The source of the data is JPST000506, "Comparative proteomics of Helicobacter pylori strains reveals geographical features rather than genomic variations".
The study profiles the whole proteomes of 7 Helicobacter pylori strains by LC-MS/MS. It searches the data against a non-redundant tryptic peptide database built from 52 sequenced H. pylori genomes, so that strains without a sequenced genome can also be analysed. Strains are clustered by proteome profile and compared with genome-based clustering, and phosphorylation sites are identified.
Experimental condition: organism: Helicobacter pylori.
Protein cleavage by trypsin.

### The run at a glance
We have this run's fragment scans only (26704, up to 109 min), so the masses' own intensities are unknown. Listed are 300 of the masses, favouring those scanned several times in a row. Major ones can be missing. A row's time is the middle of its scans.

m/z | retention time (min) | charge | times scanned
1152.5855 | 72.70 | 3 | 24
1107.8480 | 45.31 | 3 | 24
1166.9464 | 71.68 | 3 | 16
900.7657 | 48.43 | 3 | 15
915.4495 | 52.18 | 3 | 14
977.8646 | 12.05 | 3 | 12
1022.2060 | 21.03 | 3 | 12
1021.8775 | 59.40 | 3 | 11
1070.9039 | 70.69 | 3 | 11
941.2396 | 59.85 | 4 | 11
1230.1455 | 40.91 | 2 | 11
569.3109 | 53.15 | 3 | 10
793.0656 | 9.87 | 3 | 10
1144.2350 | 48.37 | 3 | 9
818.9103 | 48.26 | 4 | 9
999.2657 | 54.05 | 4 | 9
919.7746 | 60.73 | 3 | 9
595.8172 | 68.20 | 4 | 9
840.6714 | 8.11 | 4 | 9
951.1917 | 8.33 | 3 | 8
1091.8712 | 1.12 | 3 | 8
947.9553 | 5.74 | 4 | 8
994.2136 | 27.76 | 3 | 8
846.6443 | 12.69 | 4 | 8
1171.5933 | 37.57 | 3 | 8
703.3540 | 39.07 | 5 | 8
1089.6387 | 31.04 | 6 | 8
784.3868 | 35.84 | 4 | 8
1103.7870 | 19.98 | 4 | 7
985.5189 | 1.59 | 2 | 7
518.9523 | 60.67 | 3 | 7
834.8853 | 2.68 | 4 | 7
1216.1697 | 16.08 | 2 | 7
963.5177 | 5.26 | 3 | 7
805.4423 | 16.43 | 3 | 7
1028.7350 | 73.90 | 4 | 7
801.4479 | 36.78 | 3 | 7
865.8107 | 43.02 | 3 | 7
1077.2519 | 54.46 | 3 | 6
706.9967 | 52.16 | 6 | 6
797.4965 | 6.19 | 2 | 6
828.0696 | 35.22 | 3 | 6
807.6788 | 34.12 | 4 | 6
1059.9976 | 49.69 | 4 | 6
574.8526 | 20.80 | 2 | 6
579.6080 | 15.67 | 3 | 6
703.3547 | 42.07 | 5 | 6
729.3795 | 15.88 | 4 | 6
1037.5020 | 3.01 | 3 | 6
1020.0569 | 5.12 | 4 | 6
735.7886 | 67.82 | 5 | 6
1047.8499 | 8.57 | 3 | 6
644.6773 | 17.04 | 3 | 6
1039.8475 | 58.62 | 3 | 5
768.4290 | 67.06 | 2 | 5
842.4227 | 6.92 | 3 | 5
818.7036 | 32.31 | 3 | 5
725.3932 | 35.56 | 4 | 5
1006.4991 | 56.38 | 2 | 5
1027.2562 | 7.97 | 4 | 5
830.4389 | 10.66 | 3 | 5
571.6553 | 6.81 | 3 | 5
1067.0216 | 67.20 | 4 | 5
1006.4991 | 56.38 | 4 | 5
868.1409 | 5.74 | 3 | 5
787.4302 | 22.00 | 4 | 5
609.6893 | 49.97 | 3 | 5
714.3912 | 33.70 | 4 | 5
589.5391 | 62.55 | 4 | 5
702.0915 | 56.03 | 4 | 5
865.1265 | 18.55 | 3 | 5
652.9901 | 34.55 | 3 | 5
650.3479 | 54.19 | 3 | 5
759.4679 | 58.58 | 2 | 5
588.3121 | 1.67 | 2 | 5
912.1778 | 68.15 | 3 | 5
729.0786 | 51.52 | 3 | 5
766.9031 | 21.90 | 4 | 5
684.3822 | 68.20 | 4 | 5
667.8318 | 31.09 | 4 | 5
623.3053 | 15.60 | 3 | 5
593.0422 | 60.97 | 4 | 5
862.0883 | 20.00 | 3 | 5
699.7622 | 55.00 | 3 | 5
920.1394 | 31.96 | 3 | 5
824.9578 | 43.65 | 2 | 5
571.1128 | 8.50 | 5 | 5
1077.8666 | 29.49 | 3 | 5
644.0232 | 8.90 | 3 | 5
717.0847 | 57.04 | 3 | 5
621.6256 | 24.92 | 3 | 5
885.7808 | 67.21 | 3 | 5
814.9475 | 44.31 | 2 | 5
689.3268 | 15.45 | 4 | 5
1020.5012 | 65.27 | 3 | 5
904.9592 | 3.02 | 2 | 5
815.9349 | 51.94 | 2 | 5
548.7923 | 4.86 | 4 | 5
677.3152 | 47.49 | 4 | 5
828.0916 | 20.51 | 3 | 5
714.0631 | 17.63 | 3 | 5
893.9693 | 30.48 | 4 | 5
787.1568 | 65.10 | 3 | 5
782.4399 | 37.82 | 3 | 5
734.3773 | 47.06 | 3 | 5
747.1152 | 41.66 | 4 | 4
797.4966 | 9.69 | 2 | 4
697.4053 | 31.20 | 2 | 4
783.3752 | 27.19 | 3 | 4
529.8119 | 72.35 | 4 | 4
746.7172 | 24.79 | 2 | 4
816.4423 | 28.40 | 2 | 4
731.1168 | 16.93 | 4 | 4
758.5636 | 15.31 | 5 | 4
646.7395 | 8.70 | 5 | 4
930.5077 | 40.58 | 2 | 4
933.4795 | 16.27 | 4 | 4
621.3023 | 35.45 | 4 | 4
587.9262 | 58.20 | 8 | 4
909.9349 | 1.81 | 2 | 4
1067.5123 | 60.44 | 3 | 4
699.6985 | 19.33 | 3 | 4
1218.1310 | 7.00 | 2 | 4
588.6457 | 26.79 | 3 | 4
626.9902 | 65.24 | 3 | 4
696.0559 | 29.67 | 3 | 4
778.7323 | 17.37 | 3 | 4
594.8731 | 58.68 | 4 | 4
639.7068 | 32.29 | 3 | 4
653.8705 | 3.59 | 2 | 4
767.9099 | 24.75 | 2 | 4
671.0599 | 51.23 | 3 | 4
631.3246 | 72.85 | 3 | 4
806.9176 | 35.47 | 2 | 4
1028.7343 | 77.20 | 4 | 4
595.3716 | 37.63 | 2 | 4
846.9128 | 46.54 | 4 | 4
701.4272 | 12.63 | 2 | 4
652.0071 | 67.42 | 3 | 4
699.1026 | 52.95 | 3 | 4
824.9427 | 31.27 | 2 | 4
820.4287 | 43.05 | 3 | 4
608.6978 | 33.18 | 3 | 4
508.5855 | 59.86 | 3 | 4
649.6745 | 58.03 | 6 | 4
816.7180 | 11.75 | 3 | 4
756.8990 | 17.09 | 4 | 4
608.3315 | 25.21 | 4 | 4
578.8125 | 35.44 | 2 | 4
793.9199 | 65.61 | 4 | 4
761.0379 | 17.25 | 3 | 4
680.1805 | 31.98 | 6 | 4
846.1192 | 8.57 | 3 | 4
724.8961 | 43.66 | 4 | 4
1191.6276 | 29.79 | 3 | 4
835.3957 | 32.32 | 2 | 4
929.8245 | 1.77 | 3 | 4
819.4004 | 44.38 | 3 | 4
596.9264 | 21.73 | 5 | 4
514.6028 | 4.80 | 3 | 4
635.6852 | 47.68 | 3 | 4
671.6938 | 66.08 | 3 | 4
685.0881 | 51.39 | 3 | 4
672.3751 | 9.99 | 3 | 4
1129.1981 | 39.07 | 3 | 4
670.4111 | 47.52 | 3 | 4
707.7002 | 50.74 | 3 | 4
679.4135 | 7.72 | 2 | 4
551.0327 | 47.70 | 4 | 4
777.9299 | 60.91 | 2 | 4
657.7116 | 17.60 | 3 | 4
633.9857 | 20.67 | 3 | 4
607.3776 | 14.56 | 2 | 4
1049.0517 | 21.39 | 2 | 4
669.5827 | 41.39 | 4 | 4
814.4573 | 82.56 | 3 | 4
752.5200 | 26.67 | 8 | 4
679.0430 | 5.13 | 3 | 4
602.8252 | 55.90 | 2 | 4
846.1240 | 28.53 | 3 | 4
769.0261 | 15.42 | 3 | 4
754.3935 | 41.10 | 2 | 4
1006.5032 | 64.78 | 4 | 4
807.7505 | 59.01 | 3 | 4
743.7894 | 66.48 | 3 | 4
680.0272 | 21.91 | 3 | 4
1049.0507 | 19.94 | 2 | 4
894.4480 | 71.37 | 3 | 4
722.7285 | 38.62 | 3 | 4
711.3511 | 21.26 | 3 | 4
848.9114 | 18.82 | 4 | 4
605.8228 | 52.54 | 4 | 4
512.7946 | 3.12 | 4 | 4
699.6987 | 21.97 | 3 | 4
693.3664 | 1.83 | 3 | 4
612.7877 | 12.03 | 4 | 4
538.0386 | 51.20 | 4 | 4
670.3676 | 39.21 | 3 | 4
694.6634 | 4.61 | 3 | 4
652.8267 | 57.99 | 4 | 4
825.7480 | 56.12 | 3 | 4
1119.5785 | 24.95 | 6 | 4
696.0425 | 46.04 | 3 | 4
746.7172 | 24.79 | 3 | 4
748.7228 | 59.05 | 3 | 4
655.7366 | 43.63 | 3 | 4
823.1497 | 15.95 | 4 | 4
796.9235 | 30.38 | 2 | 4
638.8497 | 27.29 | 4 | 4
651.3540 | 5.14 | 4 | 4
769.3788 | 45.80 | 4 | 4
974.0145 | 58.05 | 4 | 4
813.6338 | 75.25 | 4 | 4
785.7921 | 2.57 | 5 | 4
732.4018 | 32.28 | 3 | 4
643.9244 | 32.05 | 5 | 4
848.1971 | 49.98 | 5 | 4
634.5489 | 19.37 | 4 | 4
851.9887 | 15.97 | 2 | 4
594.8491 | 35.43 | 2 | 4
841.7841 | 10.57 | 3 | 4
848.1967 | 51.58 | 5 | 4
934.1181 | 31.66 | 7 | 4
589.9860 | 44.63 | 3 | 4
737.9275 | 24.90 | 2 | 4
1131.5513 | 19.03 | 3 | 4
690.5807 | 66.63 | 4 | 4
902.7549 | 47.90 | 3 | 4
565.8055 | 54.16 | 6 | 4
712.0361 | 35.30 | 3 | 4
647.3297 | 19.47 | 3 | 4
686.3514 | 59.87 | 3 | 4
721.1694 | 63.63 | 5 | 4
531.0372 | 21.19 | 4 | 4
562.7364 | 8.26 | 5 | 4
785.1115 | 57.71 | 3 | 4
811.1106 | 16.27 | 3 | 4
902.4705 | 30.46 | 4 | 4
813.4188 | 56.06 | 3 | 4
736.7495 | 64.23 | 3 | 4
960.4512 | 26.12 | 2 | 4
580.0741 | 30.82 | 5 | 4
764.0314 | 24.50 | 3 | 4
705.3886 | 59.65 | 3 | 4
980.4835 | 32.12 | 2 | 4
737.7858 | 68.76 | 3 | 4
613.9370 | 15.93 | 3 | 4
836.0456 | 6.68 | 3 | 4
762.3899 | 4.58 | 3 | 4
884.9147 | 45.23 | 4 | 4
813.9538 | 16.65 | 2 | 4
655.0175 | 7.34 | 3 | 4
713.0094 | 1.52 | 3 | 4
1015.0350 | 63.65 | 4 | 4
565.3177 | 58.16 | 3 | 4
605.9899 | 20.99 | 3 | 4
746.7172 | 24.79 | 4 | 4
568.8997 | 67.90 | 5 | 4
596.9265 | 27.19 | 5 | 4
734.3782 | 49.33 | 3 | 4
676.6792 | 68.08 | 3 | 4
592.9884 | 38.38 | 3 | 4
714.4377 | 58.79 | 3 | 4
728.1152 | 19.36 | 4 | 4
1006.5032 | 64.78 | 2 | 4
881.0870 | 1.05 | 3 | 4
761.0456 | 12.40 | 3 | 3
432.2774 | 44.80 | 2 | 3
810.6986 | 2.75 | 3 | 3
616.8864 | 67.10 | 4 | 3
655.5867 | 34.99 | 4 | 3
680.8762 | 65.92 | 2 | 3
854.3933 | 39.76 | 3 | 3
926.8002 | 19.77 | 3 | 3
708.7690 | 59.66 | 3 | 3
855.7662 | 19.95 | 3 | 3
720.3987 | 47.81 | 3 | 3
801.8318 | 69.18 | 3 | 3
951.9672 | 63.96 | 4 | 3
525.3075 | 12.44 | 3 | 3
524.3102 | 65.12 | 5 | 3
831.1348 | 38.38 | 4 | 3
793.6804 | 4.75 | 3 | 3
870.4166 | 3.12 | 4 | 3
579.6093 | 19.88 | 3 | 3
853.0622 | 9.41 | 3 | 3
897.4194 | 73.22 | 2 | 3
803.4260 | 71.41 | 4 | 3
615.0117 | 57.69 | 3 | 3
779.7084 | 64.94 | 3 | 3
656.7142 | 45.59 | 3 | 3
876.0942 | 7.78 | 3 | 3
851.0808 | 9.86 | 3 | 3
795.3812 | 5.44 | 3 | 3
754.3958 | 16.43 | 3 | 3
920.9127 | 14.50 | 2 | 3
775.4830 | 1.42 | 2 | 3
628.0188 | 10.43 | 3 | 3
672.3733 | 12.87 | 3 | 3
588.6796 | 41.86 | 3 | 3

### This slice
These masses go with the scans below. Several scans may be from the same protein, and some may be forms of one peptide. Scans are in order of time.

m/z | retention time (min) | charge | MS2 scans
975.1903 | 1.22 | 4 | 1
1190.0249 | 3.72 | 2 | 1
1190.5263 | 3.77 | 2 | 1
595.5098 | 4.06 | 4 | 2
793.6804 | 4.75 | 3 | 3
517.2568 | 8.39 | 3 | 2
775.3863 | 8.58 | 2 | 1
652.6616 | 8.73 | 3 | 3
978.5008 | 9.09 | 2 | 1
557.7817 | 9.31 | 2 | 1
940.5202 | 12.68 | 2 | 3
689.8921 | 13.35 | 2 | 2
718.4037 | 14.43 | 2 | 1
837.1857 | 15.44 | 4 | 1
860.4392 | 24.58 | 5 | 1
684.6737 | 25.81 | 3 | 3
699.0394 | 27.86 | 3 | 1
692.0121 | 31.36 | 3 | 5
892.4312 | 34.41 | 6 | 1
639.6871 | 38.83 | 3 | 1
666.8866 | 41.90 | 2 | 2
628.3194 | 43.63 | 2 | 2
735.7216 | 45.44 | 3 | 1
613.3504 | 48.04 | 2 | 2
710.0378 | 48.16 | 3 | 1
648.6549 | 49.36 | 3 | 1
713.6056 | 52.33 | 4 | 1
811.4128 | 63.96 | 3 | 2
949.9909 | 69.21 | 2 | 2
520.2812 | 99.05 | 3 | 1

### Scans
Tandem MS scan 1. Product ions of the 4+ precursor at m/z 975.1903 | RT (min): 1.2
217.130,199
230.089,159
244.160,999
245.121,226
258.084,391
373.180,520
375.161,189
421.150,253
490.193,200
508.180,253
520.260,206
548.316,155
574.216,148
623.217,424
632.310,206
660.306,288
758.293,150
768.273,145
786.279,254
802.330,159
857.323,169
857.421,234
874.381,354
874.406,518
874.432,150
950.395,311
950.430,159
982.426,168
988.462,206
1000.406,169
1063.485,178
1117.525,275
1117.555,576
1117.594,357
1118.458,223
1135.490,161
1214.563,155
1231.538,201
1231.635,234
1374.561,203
Fragment annotation: 857.421 is y8, 1117.555 is y10, 1118.458 is b10-NH3, 1135.490 is b10, 1214.563 is y11-NH3, 1231.538 is b11-NH3
Rank 1: NAPFQFSDNNLSAPC[Carbamidomethyl]YSDYLTC[Carbamidomethyl]VNPYNDGLVDPK picked at isotope +2
ID confidence: 55%

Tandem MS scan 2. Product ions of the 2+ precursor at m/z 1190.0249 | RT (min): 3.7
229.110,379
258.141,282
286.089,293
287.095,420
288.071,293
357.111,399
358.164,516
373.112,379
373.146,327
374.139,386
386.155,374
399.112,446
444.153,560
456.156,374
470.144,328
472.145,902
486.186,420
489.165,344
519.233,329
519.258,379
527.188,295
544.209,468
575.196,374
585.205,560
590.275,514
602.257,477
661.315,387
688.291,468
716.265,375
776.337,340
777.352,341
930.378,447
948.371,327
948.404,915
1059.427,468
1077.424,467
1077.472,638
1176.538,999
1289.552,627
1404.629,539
Fragment annotation: 258.141 is y2-H2O, 286.089 is b3-H2O, 287.095 is internal-DGN, 519.233 is y4, 590.275 is y5, 661.315 is y6, 716.265 is b7-NH3, 776.337 is y7, 930.378 is y9-H2O, 948.404 is y9, 1059.427 is y10-H2O, 1077.424 is y10, 1404.629 is y13
Rank 1: MDGNMAILEDIVEGN[Deamidated]DAANEEK
ID confidence: 85%

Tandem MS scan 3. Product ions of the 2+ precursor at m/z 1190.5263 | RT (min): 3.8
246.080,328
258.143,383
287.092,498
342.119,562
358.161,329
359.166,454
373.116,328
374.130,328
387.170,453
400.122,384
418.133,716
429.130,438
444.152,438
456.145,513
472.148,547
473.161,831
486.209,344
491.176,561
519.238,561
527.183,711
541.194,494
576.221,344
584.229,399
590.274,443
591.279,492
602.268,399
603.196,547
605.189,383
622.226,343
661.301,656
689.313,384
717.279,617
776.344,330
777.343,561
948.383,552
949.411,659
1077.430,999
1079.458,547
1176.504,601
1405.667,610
Fragment annotation: 258.143 is y2-H2O, 358.161 is internal-LED, 400.122 is b4-H2O, 418.133 is b4, 519.238 is y4, 590.274 is y5, 591.279 is y5 M+1, 603.196 is b6-NH3, 661.301 is y6, 776.344 is y7, 777.343 is y7 M+1, 948.383 is y9, 1077.430 is y10, 1176.504 is y11
Rank 1: MDGNMAILEDIVEGN[Deamidated]DAANEEK picked at isotope +1
ID confidence: 70%

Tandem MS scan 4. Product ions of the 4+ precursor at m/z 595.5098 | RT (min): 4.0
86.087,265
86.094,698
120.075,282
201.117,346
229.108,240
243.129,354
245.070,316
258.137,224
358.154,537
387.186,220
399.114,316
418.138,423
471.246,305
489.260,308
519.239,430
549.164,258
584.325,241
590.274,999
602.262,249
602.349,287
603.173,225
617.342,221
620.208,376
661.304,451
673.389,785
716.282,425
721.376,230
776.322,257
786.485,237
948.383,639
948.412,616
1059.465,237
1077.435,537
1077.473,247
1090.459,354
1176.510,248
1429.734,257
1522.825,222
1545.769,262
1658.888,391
Same neutral mass as scan 2, in a different charge state and at about the same time. Shared peaks include scan 2's y4, y5, y6, y9 and y10.
Fragment annotation: 86.094 is imm. L/I, 387.186 is y3-H2O, 418.138 is b4, 471.246 is internal-ILED, 519.239 is y4, 590.274 is y5, 620.208 is b6, 661.304 is y6, 716.282 is b7-NH3, 948.383 is y9, 1077.435 is y10, 1090.459 is b10, 1176.510 is y11
Rank 1: MDGNMAILEDIVEGN[Deamidated]DAANEEK
ID confidence: 85%

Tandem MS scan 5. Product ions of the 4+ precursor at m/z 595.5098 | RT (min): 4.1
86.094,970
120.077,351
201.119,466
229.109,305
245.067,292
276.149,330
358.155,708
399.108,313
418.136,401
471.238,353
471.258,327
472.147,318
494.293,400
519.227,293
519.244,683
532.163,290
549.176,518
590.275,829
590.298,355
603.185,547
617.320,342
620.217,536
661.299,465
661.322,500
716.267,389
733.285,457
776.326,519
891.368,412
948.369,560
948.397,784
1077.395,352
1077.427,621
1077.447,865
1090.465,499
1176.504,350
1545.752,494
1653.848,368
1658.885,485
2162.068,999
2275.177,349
Same precursor as scan 4 and at about the same time. Recurring here: that scan's b4, b6, b10, y4, y5, y9, y10 and y11.
Fragment annotation: 86.094 is imm. L/I, 418.136 is b4, 519.244 is y4, 532.163 is b5-NH3, 549.176 is b5, 590.275 is y5, 603.185 is b6-NH3, 620.217 is b6, 661.322 is y6, 716.267 is b7-NH3, 891.368 is y8, 948.397 is y9, 1077.427 is y10, 1090.465 is b10, 1176.504 is y11
Rank 1: MDGNMAILEDIVEGN[Deamidated]DAANEEK
ID confidence: 95%

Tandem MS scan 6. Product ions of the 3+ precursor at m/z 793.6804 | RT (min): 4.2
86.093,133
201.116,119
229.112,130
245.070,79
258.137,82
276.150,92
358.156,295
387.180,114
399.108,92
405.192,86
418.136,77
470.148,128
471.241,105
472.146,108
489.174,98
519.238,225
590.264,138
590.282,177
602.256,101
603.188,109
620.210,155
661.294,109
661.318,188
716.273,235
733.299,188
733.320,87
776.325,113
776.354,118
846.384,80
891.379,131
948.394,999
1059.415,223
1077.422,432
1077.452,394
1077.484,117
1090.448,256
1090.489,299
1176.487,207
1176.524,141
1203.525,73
Same neutral mass as scan 4, at another charge and at about the same time. Shared peaks include that scan's b6, b10, y4, y5, y6, y9, y10 and y11.
Fragment annotation: 86.093 is imm. L/I, 276.150 is y2, 387.180 is y3-H2O, 405.192 is y3, 418.136 is b4, 471.241 is internal-ILED, 519.238 is y4, 590.282 is y5, 603.188 is b6-NH3, 620.210 is b6, 661.318 is y6, 716.273 is b7-NH3, 733.299 is b7, 776.354 is y7, 846.384 is b8, 891.379 is y8, 948.394 is y9, 1059.415 is y10-H2O, 1077.422 is y10, 1090.448 is b10, 1176.487 is y11, 1203.525 is b11
Rank 1: MDGNMAILEDIVEGN[Deamidated]DAANEEK
ID confidence: 95%

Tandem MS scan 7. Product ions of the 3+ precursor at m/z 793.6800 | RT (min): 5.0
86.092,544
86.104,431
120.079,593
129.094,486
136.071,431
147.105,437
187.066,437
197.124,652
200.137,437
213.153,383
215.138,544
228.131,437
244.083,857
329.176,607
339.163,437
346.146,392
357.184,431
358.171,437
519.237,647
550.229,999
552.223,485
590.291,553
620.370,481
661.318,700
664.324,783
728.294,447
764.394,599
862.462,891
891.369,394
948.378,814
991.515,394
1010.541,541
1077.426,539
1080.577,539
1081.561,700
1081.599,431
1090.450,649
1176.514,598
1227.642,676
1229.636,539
The same precursor as scan 6. Shared peaks include scan 6's b10, y4, y6, y8, y9 and y10.
Fragment annotation: 519.237 is y4, 661.318 is y6, 891.369 is y8, 948.378 is y9, 1077.426 is y10, 1090.450 is b10, 1176.514 is y11
Rank 1: MDGNMAILEDIVEGN[Deamidated]DAANEEK
ID confidence: 85%

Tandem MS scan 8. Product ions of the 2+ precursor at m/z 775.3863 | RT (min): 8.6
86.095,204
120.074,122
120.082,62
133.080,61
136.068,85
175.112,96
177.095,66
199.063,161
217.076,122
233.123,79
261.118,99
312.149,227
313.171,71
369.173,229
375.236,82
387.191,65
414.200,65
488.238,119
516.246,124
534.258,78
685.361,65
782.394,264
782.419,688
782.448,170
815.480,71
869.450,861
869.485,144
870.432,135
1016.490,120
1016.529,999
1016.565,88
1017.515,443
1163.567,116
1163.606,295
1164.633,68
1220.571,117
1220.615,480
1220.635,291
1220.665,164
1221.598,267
Fragment annotation: 86.095 is imm. L/I, 120.082 is imm. F, 369.173 is b4-H2O, 375.236 is y3, 387.191 is b4, 516.246 is b5-H2O, 534.258 is b5, 685.361 is y5, 782.419 is y6, 869.450 is y7, 1016.529 is y8, 1163.606 is y9, 1220.615 is y10
Rank 1: ESLGFFSPYFSLR
ID confidence: 99%

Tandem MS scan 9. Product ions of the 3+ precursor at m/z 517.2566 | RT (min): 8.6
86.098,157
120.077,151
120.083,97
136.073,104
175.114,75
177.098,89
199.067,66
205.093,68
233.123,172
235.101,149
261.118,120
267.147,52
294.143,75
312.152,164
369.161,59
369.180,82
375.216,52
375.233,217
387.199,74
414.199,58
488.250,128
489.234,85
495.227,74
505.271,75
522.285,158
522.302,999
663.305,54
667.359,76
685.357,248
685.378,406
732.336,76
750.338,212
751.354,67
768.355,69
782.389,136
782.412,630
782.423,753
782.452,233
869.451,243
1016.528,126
The same neutral mass as scan 8, at another charge and at about the same time. The peaks in common include that scan's y3, y5, y6, y7 and y8.
Fragment annotation: 86.098 is imm. L/I, 120.083 is imm. F, 312.152 is b3-H2O, 369.180 is b4-H2O, 375.233 is y3, 495.227 is internal-FSPY, 505.271 is y4-NH3, 522.302 is y4, 663.305 is b6-H2O, 667.359 is y11^2+, 685.357 is y5, 750.338 is b7-H2O, 768.355 is b7, 782.423 is y6, 869.451 is y7, 1016.528 is y8
Rank 1: ESLGFFSPYFSLR
ID confidence: 99%

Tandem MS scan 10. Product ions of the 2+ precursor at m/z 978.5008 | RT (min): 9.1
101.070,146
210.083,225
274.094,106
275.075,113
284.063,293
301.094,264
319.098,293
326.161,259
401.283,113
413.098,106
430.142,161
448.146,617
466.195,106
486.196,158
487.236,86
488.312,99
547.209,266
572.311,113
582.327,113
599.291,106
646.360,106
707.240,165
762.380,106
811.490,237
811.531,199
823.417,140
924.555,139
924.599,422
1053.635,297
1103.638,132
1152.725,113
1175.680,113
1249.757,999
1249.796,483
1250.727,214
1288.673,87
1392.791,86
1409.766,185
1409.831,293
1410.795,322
Fragment annotation: 301.094 is b2-H2O, 319.098 is b2, 401.283 is y3, 430.142 is b3-H2O, 448.146 is b3, 486.196 is internal-EVC[Carbamidomethyl]P, 547.209 is b4, 707.240 is b5, 811.490 is y7, 924.599 is y8, 1053.635 is y9, 1249.757 is y11, 1409.766 is y12
Rank 1: [Carbamidomethyl]-C[Carbamidomethyl]TEVC[Carbamidomethyl]PVEIPLAELIR
ID confidence: 40%

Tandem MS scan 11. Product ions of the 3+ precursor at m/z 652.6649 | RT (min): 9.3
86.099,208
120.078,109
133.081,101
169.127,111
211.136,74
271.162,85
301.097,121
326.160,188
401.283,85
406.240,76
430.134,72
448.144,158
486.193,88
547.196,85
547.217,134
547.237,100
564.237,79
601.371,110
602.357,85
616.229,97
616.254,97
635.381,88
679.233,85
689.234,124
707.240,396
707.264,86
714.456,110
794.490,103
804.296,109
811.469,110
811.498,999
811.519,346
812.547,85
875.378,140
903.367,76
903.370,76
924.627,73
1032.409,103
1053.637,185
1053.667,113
Fragment annotation: 86.099 is imm. L/I, 301.097 is b2-H2O, 401.283 is y3, 430.134 is b3-H2O, 448.144 is b3, 547.217 is b4, 601.371 is y5, 689.234 is b5-H2O, 707.240 is b5, 714.456 is y6, 794.490 is y7-NH3, 804.296 is b6, 811.498 is y7, 875.378 is a7, 903.370 is b7, 1032.409 is b8, 1053.637 is y9
Rank 1: [Carbamidomethyl]-C[Carbamidomethyl]TEVC[Carbamidomethyl]PVEIPLAELIR
ID confidence: 75%

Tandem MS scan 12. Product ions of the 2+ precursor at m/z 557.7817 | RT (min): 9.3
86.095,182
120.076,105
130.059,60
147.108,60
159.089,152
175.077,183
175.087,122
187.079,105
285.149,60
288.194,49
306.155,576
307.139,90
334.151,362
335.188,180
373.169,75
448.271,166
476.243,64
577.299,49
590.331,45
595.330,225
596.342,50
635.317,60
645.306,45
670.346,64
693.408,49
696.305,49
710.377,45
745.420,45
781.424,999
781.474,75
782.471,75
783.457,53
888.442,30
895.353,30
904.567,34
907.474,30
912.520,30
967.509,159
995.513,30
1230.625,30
Fragment annotation: 86.095 is imm. L/I, 159.089 is imm. W, 306.155 is a2, 334.151 is b2, 335.188 is y3, 448.271 is y4
Rank 1: FWWFLSTK
ID confidence: 90%

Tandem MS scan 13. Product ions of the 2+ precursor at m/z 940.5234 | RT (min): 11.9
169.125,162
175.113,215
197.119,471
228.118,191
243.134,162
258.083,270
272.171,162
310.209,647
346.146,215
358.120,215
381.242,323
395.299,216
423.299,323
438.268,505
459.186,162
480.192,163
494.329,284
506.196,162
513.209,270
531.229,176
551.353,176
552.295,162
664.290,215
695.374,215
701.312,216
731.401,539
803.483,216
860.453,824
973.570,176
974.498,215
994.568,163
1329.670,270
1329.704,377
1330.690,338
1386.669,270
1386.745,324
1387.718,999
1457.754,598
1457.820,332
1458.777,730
Fragment annotation: 310.209 is b3, 395.299 is a4, 423.299 is b4, 494.329 is b5, 551.353 is b6, 731.401 is y6, 860.453 is y7, 1329.670 is y11, 1457.754 is y13
Rank 1: PVLIAGPC[Carbamidomethyl]VIESLENLR
ID confidence: 85%

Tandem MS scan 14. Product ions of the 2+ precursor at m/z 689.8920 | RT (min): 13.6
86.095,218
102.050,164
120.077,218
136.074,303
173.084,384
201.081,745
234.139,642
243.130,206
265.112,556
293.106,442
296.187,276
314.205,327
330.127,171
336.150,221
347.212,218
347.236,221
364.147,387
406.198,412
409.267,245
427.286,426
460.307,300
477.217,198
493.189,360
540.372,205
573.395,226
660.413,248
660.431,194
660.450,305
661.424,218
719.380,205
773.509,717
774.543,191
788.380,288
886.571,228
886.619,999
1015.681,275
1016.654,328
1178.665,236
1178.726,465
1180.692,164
Fragment annotation: 86.095 is imm. L/I, 136.074 is imm. Y, 314.205 is internal-ILS, 336.150 is a3, 347.236 is y3, 364.147 is b3, 406.198 is internal-YEI, 460.307 is y4, 493.189 is b4, 573.395 is y5, 660.431 is y6, 773.509 is y7, 788.380 is b7-H2O, 1178.726 is y10
Rank 1: AEYEILSLLISK
ID confidence: 99%

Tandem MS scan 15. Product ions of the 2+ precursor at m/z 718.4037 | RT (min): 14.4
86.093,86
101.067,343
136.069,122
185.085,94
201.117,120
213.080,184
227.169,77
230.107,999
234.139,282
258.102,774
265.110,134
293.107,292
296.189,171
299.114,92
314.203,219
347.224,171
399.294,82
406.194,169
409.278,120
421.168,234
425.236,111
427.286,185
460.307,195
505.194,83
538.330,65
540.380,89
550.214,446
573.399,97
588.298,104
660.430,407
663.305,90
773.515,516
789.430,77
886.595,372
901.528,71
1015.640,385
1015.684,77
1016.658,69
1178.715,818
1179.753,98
Against scan 14, the neutral mass is about 57.02 Da heavier. Recurring here: scan 14's y4, y5, y6, y7 and y10. Moved by the same mass: that scan's b3 to 421.168, b4 to 550.214.
Fragment annotation: 347.224 is y3, 421.168 is b3, 460.307 is y4, 550.214 is b4, 573.399 is y5, 660.430 is y6, 663.305 is b5, 773.515 is y7, 886.595 is y8, 1015.640 is y9, 1178.715 is y10
Rank 1: [Carbamidomethyl]-AEYEILSLLISK
ID confidence: 65%
Alternative assignments: AE[Carbamidomethyl]YEILSLLISK - 5%
The peaks do not settle the modification site.

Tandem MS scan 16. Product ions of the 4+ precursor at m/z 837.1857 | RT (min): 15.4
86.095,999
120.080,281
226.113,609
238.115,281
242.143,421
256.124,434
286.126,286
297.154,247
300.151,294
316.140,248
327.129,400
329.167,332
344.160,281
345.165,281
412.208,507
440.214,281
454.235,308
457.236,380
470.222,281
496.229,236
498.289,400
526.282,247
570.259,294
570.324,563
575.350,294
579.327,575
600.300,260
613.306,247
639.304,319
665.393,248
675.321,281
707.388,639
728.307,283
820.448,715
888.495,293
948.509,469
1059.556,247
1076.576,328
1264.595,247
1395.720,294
Fragment annotation: 86.095 is imm. L/I, 120.080 is imm. F, 327.129 is b3-NH3, 344.160 is b3, 440.214 is b4-NH3, 457.236 is b4, 570.324 is b5, 665.393 is b6-H2O, 820.448 is y7, 948.509 is y8, 1059.556 is y9-NH3, 1076.576 is y9
Rank 1: QSQIILPASLFNDPQLNADGFQQLQTTTTR
ID confidence: 60%

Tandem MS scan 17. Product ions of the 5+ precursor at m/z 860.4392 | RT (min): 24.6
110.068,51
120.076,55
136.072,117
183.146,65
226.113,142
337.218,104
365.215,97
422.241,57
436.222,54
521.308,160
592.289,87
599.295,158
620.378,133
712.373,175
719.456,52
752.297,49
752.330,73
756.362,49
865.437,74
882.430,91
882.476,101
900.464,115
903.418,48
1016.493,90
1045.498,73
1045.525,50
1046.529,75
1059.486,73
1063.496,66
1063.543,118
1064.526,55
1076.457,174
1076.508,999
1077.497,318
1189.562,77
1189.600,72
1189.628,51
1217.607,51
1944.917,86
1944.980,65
Fragment annotation: 110.068 is imm. H, 422.241 is internal-PGPIG, 436.222 is b5, 521.308 is internal-PGPIGV, 592.289 is y5, 599.295 is b6, 712.373 is b7, 752.330 is y6, 882.430 is b9-H2O, 882.476 is b18-H2O^2+, 900.464 is b9, 1045.498 is b10-H2O, 1059.486 is y9-NH3, 1063.543 is b10, 1076.508 is y9, 1189.600 is y10, 1217.607 is b12, 1944.917 is y17, 1944.980 is b37-H2O^2+
Rank 1: IGGHAYLSTYPGPIGVVVSPQLFGLNNYGHIPNLC[Carbamidomethyl]SLC[Carbamidomethyl]GR
ID confidence: 90%

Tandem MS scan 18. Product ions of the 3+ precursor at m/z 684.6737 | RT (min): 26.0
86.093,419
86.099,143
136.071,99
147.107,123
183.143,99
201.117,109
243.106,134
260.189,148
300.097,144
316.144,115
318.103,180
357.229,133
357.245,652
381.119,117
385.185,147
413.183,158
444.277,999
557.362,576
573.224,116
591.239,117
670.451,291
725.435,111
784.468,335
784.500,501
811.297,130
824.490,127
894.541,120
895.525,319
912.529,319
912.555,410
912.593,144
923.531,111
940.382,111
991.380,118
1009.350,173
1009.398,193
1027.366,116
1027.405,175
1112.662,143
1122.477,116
Fragment annotation: 243.106 is internal-QN, 300.097 is b3-H2O, 357.245 is y3, 381.119 is internal-C[Carbamidomethyl]GY, 413.183 is b4-H2O, 444.277 is y4, 557.362 is y5, 573.224 is b5-H2O, 670.451 is y6, 784.500 is y7, 811.297 is b7, 894.541 is y8-H2O, 895.525 is y8-NH3, 912.555 is y8, 1027.405 is b9, 1112.662 is y10, 1122.477 is b10-H2O
Rank 1: EGMLC[Carbamidomethyl]GYESIQNLLSPLK
ID confidence: 99%

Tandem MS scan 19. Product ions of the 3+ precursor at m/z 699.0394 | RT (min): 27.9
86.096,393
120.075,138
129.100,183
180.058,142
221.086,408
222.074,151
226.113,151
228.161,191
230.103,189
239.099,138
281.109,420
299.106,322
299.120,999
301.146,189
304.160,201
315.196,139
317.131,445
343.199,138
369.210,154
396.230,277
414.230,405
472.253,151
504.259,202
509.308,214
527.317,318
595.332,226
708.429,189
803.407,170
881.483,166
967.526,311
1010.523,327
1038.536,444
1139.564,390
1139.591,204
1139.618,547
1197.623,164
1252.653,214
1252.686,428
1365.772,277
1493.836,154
Fragment annotation: 86.096 is imm. L/I, 129.100 is a1, 315.196 is a3, 343.199 is b3, 472.253 is b4-H2O, 504.259 is y4, 803.407 is y14^2+, 881.483 is b8-H2O, 1010.523 is y8, 1197.623 is b11-NH3
Rank 1: [Carbamidomethyl]-VVSFPQALSVEYTLLEDK
ID confidence: 30%

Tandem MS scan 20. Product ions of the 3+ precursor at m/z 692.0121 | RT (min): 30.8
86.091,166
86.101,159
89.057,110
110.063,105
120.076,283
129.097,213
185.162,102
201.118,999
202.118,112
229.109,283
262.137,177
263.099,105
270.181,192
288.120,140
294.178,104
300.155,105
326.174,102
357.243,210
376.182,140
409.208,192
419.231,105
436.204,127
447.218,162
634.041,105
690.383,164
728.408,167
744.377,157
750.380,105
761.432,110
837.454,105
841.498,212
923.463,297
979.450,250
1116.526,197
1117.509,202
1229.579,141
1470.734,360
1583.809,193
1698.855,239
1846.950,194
Fragment annotation: 262.137 is y2, 300.155 is internal-DIA, 376.182 is b3, 409.208 is y3, 750.380 is y6, 923.463 is y16^2+, 979.450 is y8, 1116.526 is y9, 1229.579 is y10, 1470.734 is y13, 1583.809 is y14, 1698.855 is y15
Rank 1: DIFDIAVALHNDNNLFDK
ID confidence: 99%

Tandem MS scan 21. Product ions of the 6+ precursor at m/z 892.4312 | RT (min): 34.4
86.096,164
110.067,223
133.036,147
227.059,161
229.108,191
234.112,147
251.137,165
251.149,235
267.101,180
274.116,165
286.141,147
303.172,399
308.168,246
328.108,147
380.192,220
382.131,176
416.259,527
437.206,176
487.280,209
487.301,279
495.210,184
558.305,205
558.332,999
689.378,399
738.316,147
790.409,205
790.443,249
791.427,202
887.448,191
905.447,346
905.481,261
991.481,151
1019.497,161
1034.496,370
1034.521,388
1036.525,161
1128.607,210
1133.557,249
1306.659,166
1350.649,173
Fragment annotation: no assignments
Rank 1: unknown

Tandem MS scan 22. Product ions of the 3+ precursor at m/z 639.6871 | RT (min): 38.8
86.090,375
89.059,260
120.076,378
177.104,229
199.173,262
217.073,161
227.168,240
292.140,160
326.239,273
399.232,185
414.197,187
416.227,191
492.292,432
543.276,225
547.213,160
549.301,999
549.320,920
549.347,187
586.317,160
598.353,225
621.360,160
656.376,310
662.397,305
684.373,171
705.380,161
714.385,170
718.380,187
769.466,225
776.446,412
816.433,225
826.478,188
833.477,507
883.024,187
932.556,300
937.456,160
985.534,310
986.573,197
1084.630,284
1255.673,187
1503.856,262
Fragment annotation: 326.239 is b3, 492.292 is y4, 549.320 is y5, 656.376 is b6, 662.397 is y6, 769.466 is b7, 776.446 is y7, 816.433 is y8-NH3, 833.477 is y8, 985.534 is b9, 1255.673 is b12
Rank 1: LLVLC[Carbamidomethyl]GITDVGNIGGIFR
ID confidence: 99%

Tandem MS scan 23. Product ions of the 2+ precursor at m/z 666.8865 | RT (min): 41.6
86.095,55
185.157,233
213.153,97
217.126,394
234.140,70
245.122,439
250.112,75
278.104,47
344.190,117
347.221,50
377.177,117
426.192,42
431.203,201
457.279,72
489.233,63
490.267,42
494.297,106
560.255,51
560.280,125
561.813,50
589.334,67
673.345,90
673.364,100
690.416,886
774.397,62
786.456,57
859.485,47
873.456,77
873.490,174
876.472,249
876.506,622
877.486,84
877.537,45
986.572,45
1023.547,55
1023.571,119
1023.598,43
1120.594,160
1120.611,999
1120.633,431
Fragment annotation: 86.095 is imm. L/I, 457.279 is b4, 494.297 is y4, 690.416 is y6, 774.397 is internal-PFWPVF, 859.485 is y7-NH3, 876.506 is y7, 1023.571 is y8, 1120.611 is y9
Rank 1: VIPFWPVFLSK
ID confidence: 99%

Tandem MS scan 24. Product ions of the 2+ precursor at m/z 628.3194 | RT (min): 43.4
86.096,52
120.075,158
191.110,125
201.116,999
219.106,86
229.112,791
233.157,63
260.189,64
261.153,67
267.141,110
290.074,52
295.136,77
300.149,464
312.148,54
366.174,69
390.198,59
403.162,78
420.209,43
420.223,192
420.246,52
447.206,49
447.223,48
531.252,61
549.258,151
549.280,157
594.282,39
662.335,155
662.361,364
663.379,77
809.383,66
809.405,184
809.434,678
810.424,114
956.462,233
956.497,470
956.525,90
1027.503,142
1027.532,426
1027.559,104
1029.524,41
Fragment annotation: 86.096 is imm. L/I, 420.223 is y3, 447.223 is b4, 531.252 is y4-H2O, 549.280 is y4, 594.282 is b5, 662.361 is y5, 809.434 is y6, 956.497 is y7, 1027.532 is y8
Rank 1: DLAFFLEC[Carbamidomethyl]LK
ID confidence: 99%

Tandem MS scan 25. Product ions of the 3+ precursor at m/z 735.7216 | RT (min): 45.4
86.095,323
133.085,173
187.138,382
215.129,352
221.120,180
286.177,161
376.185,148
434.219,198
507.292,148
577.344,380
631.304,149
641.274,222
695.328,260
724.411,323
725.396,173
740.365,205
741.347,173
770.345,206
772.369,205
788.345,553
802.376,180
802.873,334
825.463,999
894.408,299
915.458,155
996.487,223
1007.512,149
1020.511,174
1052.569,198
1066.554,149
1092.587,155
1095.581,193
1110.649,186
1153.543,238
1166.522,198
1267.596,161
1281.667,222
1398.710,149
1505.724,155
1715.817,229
Fragment annotation: 86.095 is imm. L/I, 577.344 is y5, 724.411 is y6, 770.345 is b7-H2O, 788.345 is b7, 825.463 is y7, 1052.569 is y9, 1092.587 is y10-NH3
Rank 1: LDSSHTFPPLGNLTFALFAR picked at isotope +1
ID confidence: 85%

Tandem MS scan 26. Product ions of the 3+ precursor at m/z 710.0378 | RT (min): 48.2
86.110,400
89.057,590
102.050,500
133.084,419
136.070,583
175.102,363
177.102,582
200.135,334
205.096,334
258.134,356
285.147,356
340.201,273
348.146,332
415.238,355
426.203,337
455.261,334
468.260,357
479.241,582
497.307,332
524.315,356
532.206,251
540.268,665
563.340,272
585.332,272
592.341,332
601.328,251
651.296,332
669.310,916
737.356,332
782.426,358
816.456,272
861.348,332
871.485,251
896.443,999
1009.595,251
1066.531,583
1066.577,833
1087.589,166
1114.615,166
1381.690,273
Fragment annotation: no assignments
Rank 1: no confident match

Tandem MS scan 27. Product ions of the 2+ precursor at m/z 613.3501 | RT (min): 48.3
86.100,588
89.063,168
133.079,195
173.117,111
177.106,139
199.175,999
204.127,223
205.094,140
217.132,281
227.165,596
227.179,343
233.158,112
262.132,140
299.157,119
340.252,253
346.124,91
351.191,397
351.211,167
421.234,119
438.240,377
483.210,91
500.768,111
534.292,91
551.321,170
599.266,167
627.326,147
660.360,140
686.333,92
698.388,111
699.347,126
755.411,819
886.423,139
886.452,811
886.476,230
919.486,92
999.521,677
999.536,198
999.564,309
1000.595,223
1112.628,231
Fragment annotation: 227.179 is b2, 438.240 is y4, 534.292 is y5-NH3, 551.321 is y5, 698.388 is y6, 755.411 is y7, 886.452 is y8, 999.536 is y9, 1112.628 is y10
Rank 1: LLLMGFLSFGK
ID confidence: 99%

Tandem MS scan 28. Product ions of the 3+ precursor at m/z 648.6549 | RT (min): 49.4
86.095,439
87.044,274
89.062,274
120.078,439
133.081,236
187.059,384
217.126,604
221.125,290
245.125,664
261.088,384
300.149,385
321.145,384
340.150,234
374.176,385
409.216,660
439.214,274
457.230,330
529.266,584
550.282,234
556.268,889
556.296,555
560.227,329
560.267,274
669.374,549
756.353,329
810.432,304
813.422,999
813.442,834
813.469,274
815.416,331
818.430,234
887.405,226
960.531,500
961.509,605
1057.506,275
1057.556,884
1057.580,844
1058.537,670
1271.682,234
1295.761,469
Fragment annotation: 86.095 is imm. L/I, 120.078 is imm. F, 300.149 is b3, 374.176 is internal-EIM, 409.216 is y3, 457.230 is internal-EIDV, 556.296 is y4, 669.374 is y5, 813.422 is y7, 887.405 is b8, 1057.556 is y9
Rank 1: GEIMEIDVPFGSIFAYR
ID confidence: 90%

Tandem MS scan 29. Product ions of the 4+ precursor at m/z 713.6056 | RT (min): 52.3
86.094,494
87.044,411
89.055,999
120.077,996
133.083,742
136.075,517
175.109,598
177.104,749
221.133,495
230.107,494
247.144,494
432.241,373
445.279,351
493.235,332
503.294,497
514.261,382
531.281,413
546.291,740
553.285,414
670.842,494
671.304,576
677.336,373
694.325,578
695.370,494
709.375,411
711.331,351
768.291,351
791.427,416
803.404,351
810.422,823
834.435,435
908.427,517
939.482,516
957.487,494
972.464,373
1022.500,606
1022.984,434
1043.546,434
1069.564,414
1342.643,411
Fragment annotation: 86.094 is imm. L/I, 136.075 is imm. Y, 445.279 is y4, 514.261 is b5-NH3, 671.304 is y11^2+, 677.336 is b6-NH3, 908.427 is y15^2+, 972.464 is y16^2+, 1022.984 is y17^2+
Rank 1: VGIFNYITQFVN[Deamidated]IHQEEEDENALK
ID confidence: 45%
Alternative assignments: VGIFNYITQFVNIHQEEEDENALK picked at isotope +1 - 10%
Deamidation and a 13C precursor both add about 1 Da.

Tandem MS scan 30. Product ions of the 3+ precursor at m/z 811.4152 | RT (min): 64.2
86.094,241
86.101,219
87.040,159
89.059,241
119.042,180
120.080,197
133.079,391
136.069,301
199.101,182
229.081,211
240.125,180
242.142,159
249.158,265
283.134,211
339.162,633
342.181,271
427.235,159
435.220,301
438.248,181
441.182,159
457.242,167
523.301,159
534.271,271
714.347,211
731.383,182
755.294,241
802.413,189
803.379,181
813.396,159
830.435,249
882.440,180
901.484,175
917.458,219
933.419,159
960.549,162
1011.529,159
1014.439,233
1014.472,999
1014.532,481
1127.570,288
Fragment annotation: 86.094 is imm. L/I, 120.080 is imm. F, 714.347 is b7-NH3, 731.383 is b7, 755.294 is internal-PDSYEY, 802.413 is y6, 830.435 is b8, 1014.472 is y8, 1127.570 is y9
Rank 1: FDLNAGIVLQAYIPDSYEYLK
ID confidence: 90%

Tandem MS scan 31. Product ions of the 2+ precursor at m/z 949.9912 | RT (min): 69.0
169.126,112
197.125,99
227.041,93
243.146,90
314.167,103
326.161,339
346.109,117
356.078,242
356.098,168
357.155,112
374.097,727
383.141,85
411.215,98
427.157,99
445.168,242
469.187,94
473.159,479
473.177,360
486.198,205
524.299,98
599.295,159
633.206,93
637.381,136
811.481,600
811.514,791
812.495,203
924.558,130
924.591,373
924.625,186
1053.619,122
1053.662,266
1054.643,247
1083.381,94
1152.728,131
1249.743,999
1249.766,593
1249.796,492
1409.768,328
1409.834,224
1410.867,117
Fragment annotation: 314.167 is internal-LAE, 357.155 is internal-VC[Carbamidomethyl]P, 486.198 is internal-EVC[Carbamidomethyl]P, 811.514 is y7, 924.591 is y8, 1053.619 is y9, 1249.743 is y11, 1409.768 is y12
Rank 1: C[Carbamidomethyl]TEVC[Carbamidomethyl]PVEIPLAELIR
ID confidence: 90%

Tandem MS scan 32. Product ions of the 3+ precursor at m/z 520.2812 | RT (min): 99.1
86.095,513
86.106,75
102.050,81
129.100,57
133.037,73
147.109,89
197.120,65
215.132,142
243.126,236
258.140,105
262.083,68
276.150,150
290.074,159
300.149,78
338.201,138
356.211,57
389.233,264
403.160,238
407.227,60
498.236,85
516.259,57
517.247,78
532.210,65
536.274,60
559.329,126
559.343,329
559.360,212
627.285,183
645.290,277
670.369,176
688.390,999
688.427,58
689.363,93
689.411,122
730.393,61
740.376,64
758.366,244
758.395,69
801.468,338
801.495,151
Fragment annotation: 86.095 is imm. L/I, 258.140 is y2-H2O, 276.150 is y2, 338.201 is b3-H2O, 389.233 is y3, 403.160 is internal-LC[Carbamidomethyl]E, 498.236 is b4-H2O, 516.259 is b4, 559.343 is y5, 627.285 is b5-H2O, 645.290 is b5, 670.369 is y6-H2O, 688.390 is y6, 740.376 is b6-H2O, 758.366 is b6, 801.468 is y7
Rank 1: ELLC[Carbamidomethyl]ELIEGILEK
ID confidence: 99%

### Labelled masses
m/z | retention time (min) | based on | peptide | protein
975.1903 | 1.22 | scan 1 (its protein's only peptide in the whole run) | NAPFQFSDNNLSAPC[Carbamidomethyl]YSDYLTC[Carbamidomethyl]VNPYNDGLVDPK picked at isotope +2 (uncertain) | Outer membrane beta-barrel protein (A0AAE7TRR2), if the peptide is right (rests on one peptide)
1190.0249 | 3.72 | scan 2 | MDGNMAILEDIVEGN[Deamidated]DAANEEK | Neuraminyllactose-binding hemagglutinin (A0A7K1P149)
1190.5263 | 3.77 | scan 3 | MDGNMAILEDIVEGN[Deamidated]DAANEEK picked at isotope +1 (uncertain) | Neuraminyllactose-binding hemagglutinin (A0A7K1P149), if the peptide is right
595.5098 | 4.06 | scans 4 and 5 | MDGNMAILEDIVEGN[Deamidated]DAANEEK | Neuraminyllactose-binding hemagglutinin (A0A7K1P149)
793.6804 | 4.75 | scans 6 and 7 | MDGNMAILEDIVEGN[Deamidated]DAANEEK | Neuraminyllactose-binding hemagglutinin (A0A7K1P149)
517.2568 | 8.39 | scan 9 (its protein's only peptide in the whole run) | ESLGFFSPYFSLR | Uncharacterized protein (A0A7K1P208) (rests on one peptide)
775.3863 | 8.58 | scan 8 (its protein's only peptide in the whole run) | ESLGFFSPYFSLR | Uncharacterized protein (A0A7K1P208) (rests on one peptide)
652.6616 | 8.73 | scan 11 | [Carbamidomethyl]-C[Carbamidomethyl]TEVC[Carbamidomethyl]PVEIPLAELIR (uncertain) | Iron-sulfur cluster-binding protein (A0A438W3E0), if the peptide is right
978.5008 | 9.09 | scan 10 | [Carbamidomethyl]-C[Carbamidomethyl]TEVC[Carbamidomethyl]PVEIPLAELIR (only a guess) | Iron-sulfur cluster-binding protein (A0A438W3E0), if the peptide is right
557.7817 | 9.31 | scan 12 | FWWFLSTK | Potassium transporter TrkA (A0A7K1NZ18)
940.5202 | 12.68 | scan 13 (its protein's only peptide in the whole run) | PVLIAGPC[Carbamidomethyl]VIESLENLR | a variant or close relative of kdsA (rests on one peptide)
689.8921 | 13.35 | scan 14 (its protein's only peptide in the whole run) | AEYEILSLLISK | arsR (rests on one peptide)
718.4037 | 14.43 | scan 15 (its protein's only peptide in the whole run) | [Carbamidomethyl]-AEYEILSLLISK (uncertain) | arsR, if the peptide is right (rests on one peptide)
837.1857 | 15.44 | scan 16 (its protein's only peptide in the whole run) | QSQIILPASLFNDPQLNADGFQQLQTTTTR (uncertain) | Outer membrane beta-barrel protein (A0AAE7TRR2), if the peptide is right (rests on one peptide)
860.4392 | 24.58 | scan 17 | IGGHAYLSTYPGPIGVVVSPQLFGLNNYGHIPNLC[Carbamidomethyl]SLC[Carbamidomethyl]GR | Iron-sulfur cluster-binding protein (A0A438W3E0)
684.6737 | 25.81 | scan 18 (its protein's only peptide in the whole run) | EGMLC[Carbamidomethyl]GYESIQNLLSPLK | cag3 (rests on one peptide)
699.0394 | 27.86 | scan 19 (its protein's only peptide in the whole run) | [Carbamidomethyl]-VVSFPQALSVEYTLLEDK (only a guess) | RNA-binding protein (A0A2A6XF08), if the peptide is right (rests on one peptide)
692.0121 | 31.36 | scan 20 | DIFDIAVALHNDNNLFDK | Uncharacterized protein (A0A024C2P5)
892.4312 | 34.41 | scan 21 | unknown | -
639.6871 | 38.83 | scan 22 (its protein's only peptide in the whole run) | LLVLC[Carbamidomethyl]GITDVGNIGGIFR | 23S rRNA (Guanosine-2'-O-)-methyltransferase rlmB (A0A2Z2P2Q8) (rests on one peptide)
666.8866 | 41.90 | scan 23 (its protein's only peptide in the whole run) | VIPFWPVFLSK | Cytochrome bc complex cytochrome b subunit (A0AAW8XF19) (rests on one peptide)
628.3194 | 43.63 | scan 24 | DLAFFLEC[Carbamidomethyl]LK | a variant or close relative of L-glutamate gamma-semialdehyde dehydrogenase (A0A6F8ESG6)
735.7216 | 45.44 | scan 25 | LDSSHTFPPLGNLTFALFAR picked at isotope +1 | a variant or close relative of ppk
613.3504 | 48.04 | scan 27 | LLLMGFLSFGK | L-glutamate gamma-semialdehyde dehydrogenase (A0A6F8ESG6)
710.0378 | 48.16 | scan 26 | unknown | -
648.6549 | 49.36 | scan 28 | GEIMEIDVPFGSIFAYR | Potassium transporter TrkA (A0A7K1NZ18)
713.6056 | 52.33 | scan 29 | VGIFNYITQFVN[Deamidated]IHQEEEDENALK (only a guess) | L-glutamate gamma-semialdehyde dehydrogenase (A0A6F8ESG6), if the peptide is right
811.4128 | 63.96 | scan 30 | FDLNAGIVLQAYIPDSYEYLK | L-glutamate gamma-semialdehyde dehydrogenase (A0A6F8ESG6)
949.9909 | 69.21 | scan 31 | C[Carbamidomethyl]TEVC[Carbamidomethyl]PVEIPLAELIR | Iron-sulfur cluster-binding protein (A0A438W3E0)
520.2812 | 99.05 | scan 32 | ELLC[Carbamidomethyl]ELIEGILEK | Competence protein (A0A024C9F8)

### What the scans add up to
- Scans 12 and 28: 2 peptides of Potassium transporter TrkA (F7218_00895, A0A7K1NZ18). These scans cover residues 155-171 and 453-460 of its 480 residues.
- Scans 17 and 31: 2 peptides of Iron-sulfur cluster-binding protein (DD776_01115, A0A438W3E0). These scans cover residues 330-385 of its 481 residues. Scans 10 and 11 may belong here too.
- Scans 24, 27 and 30: 3 peptides of L-glutamate gamma-semialdehyde dehydrogenase (A0A6F8ESG6) or of its close relatives. Scan 29 may belong here too.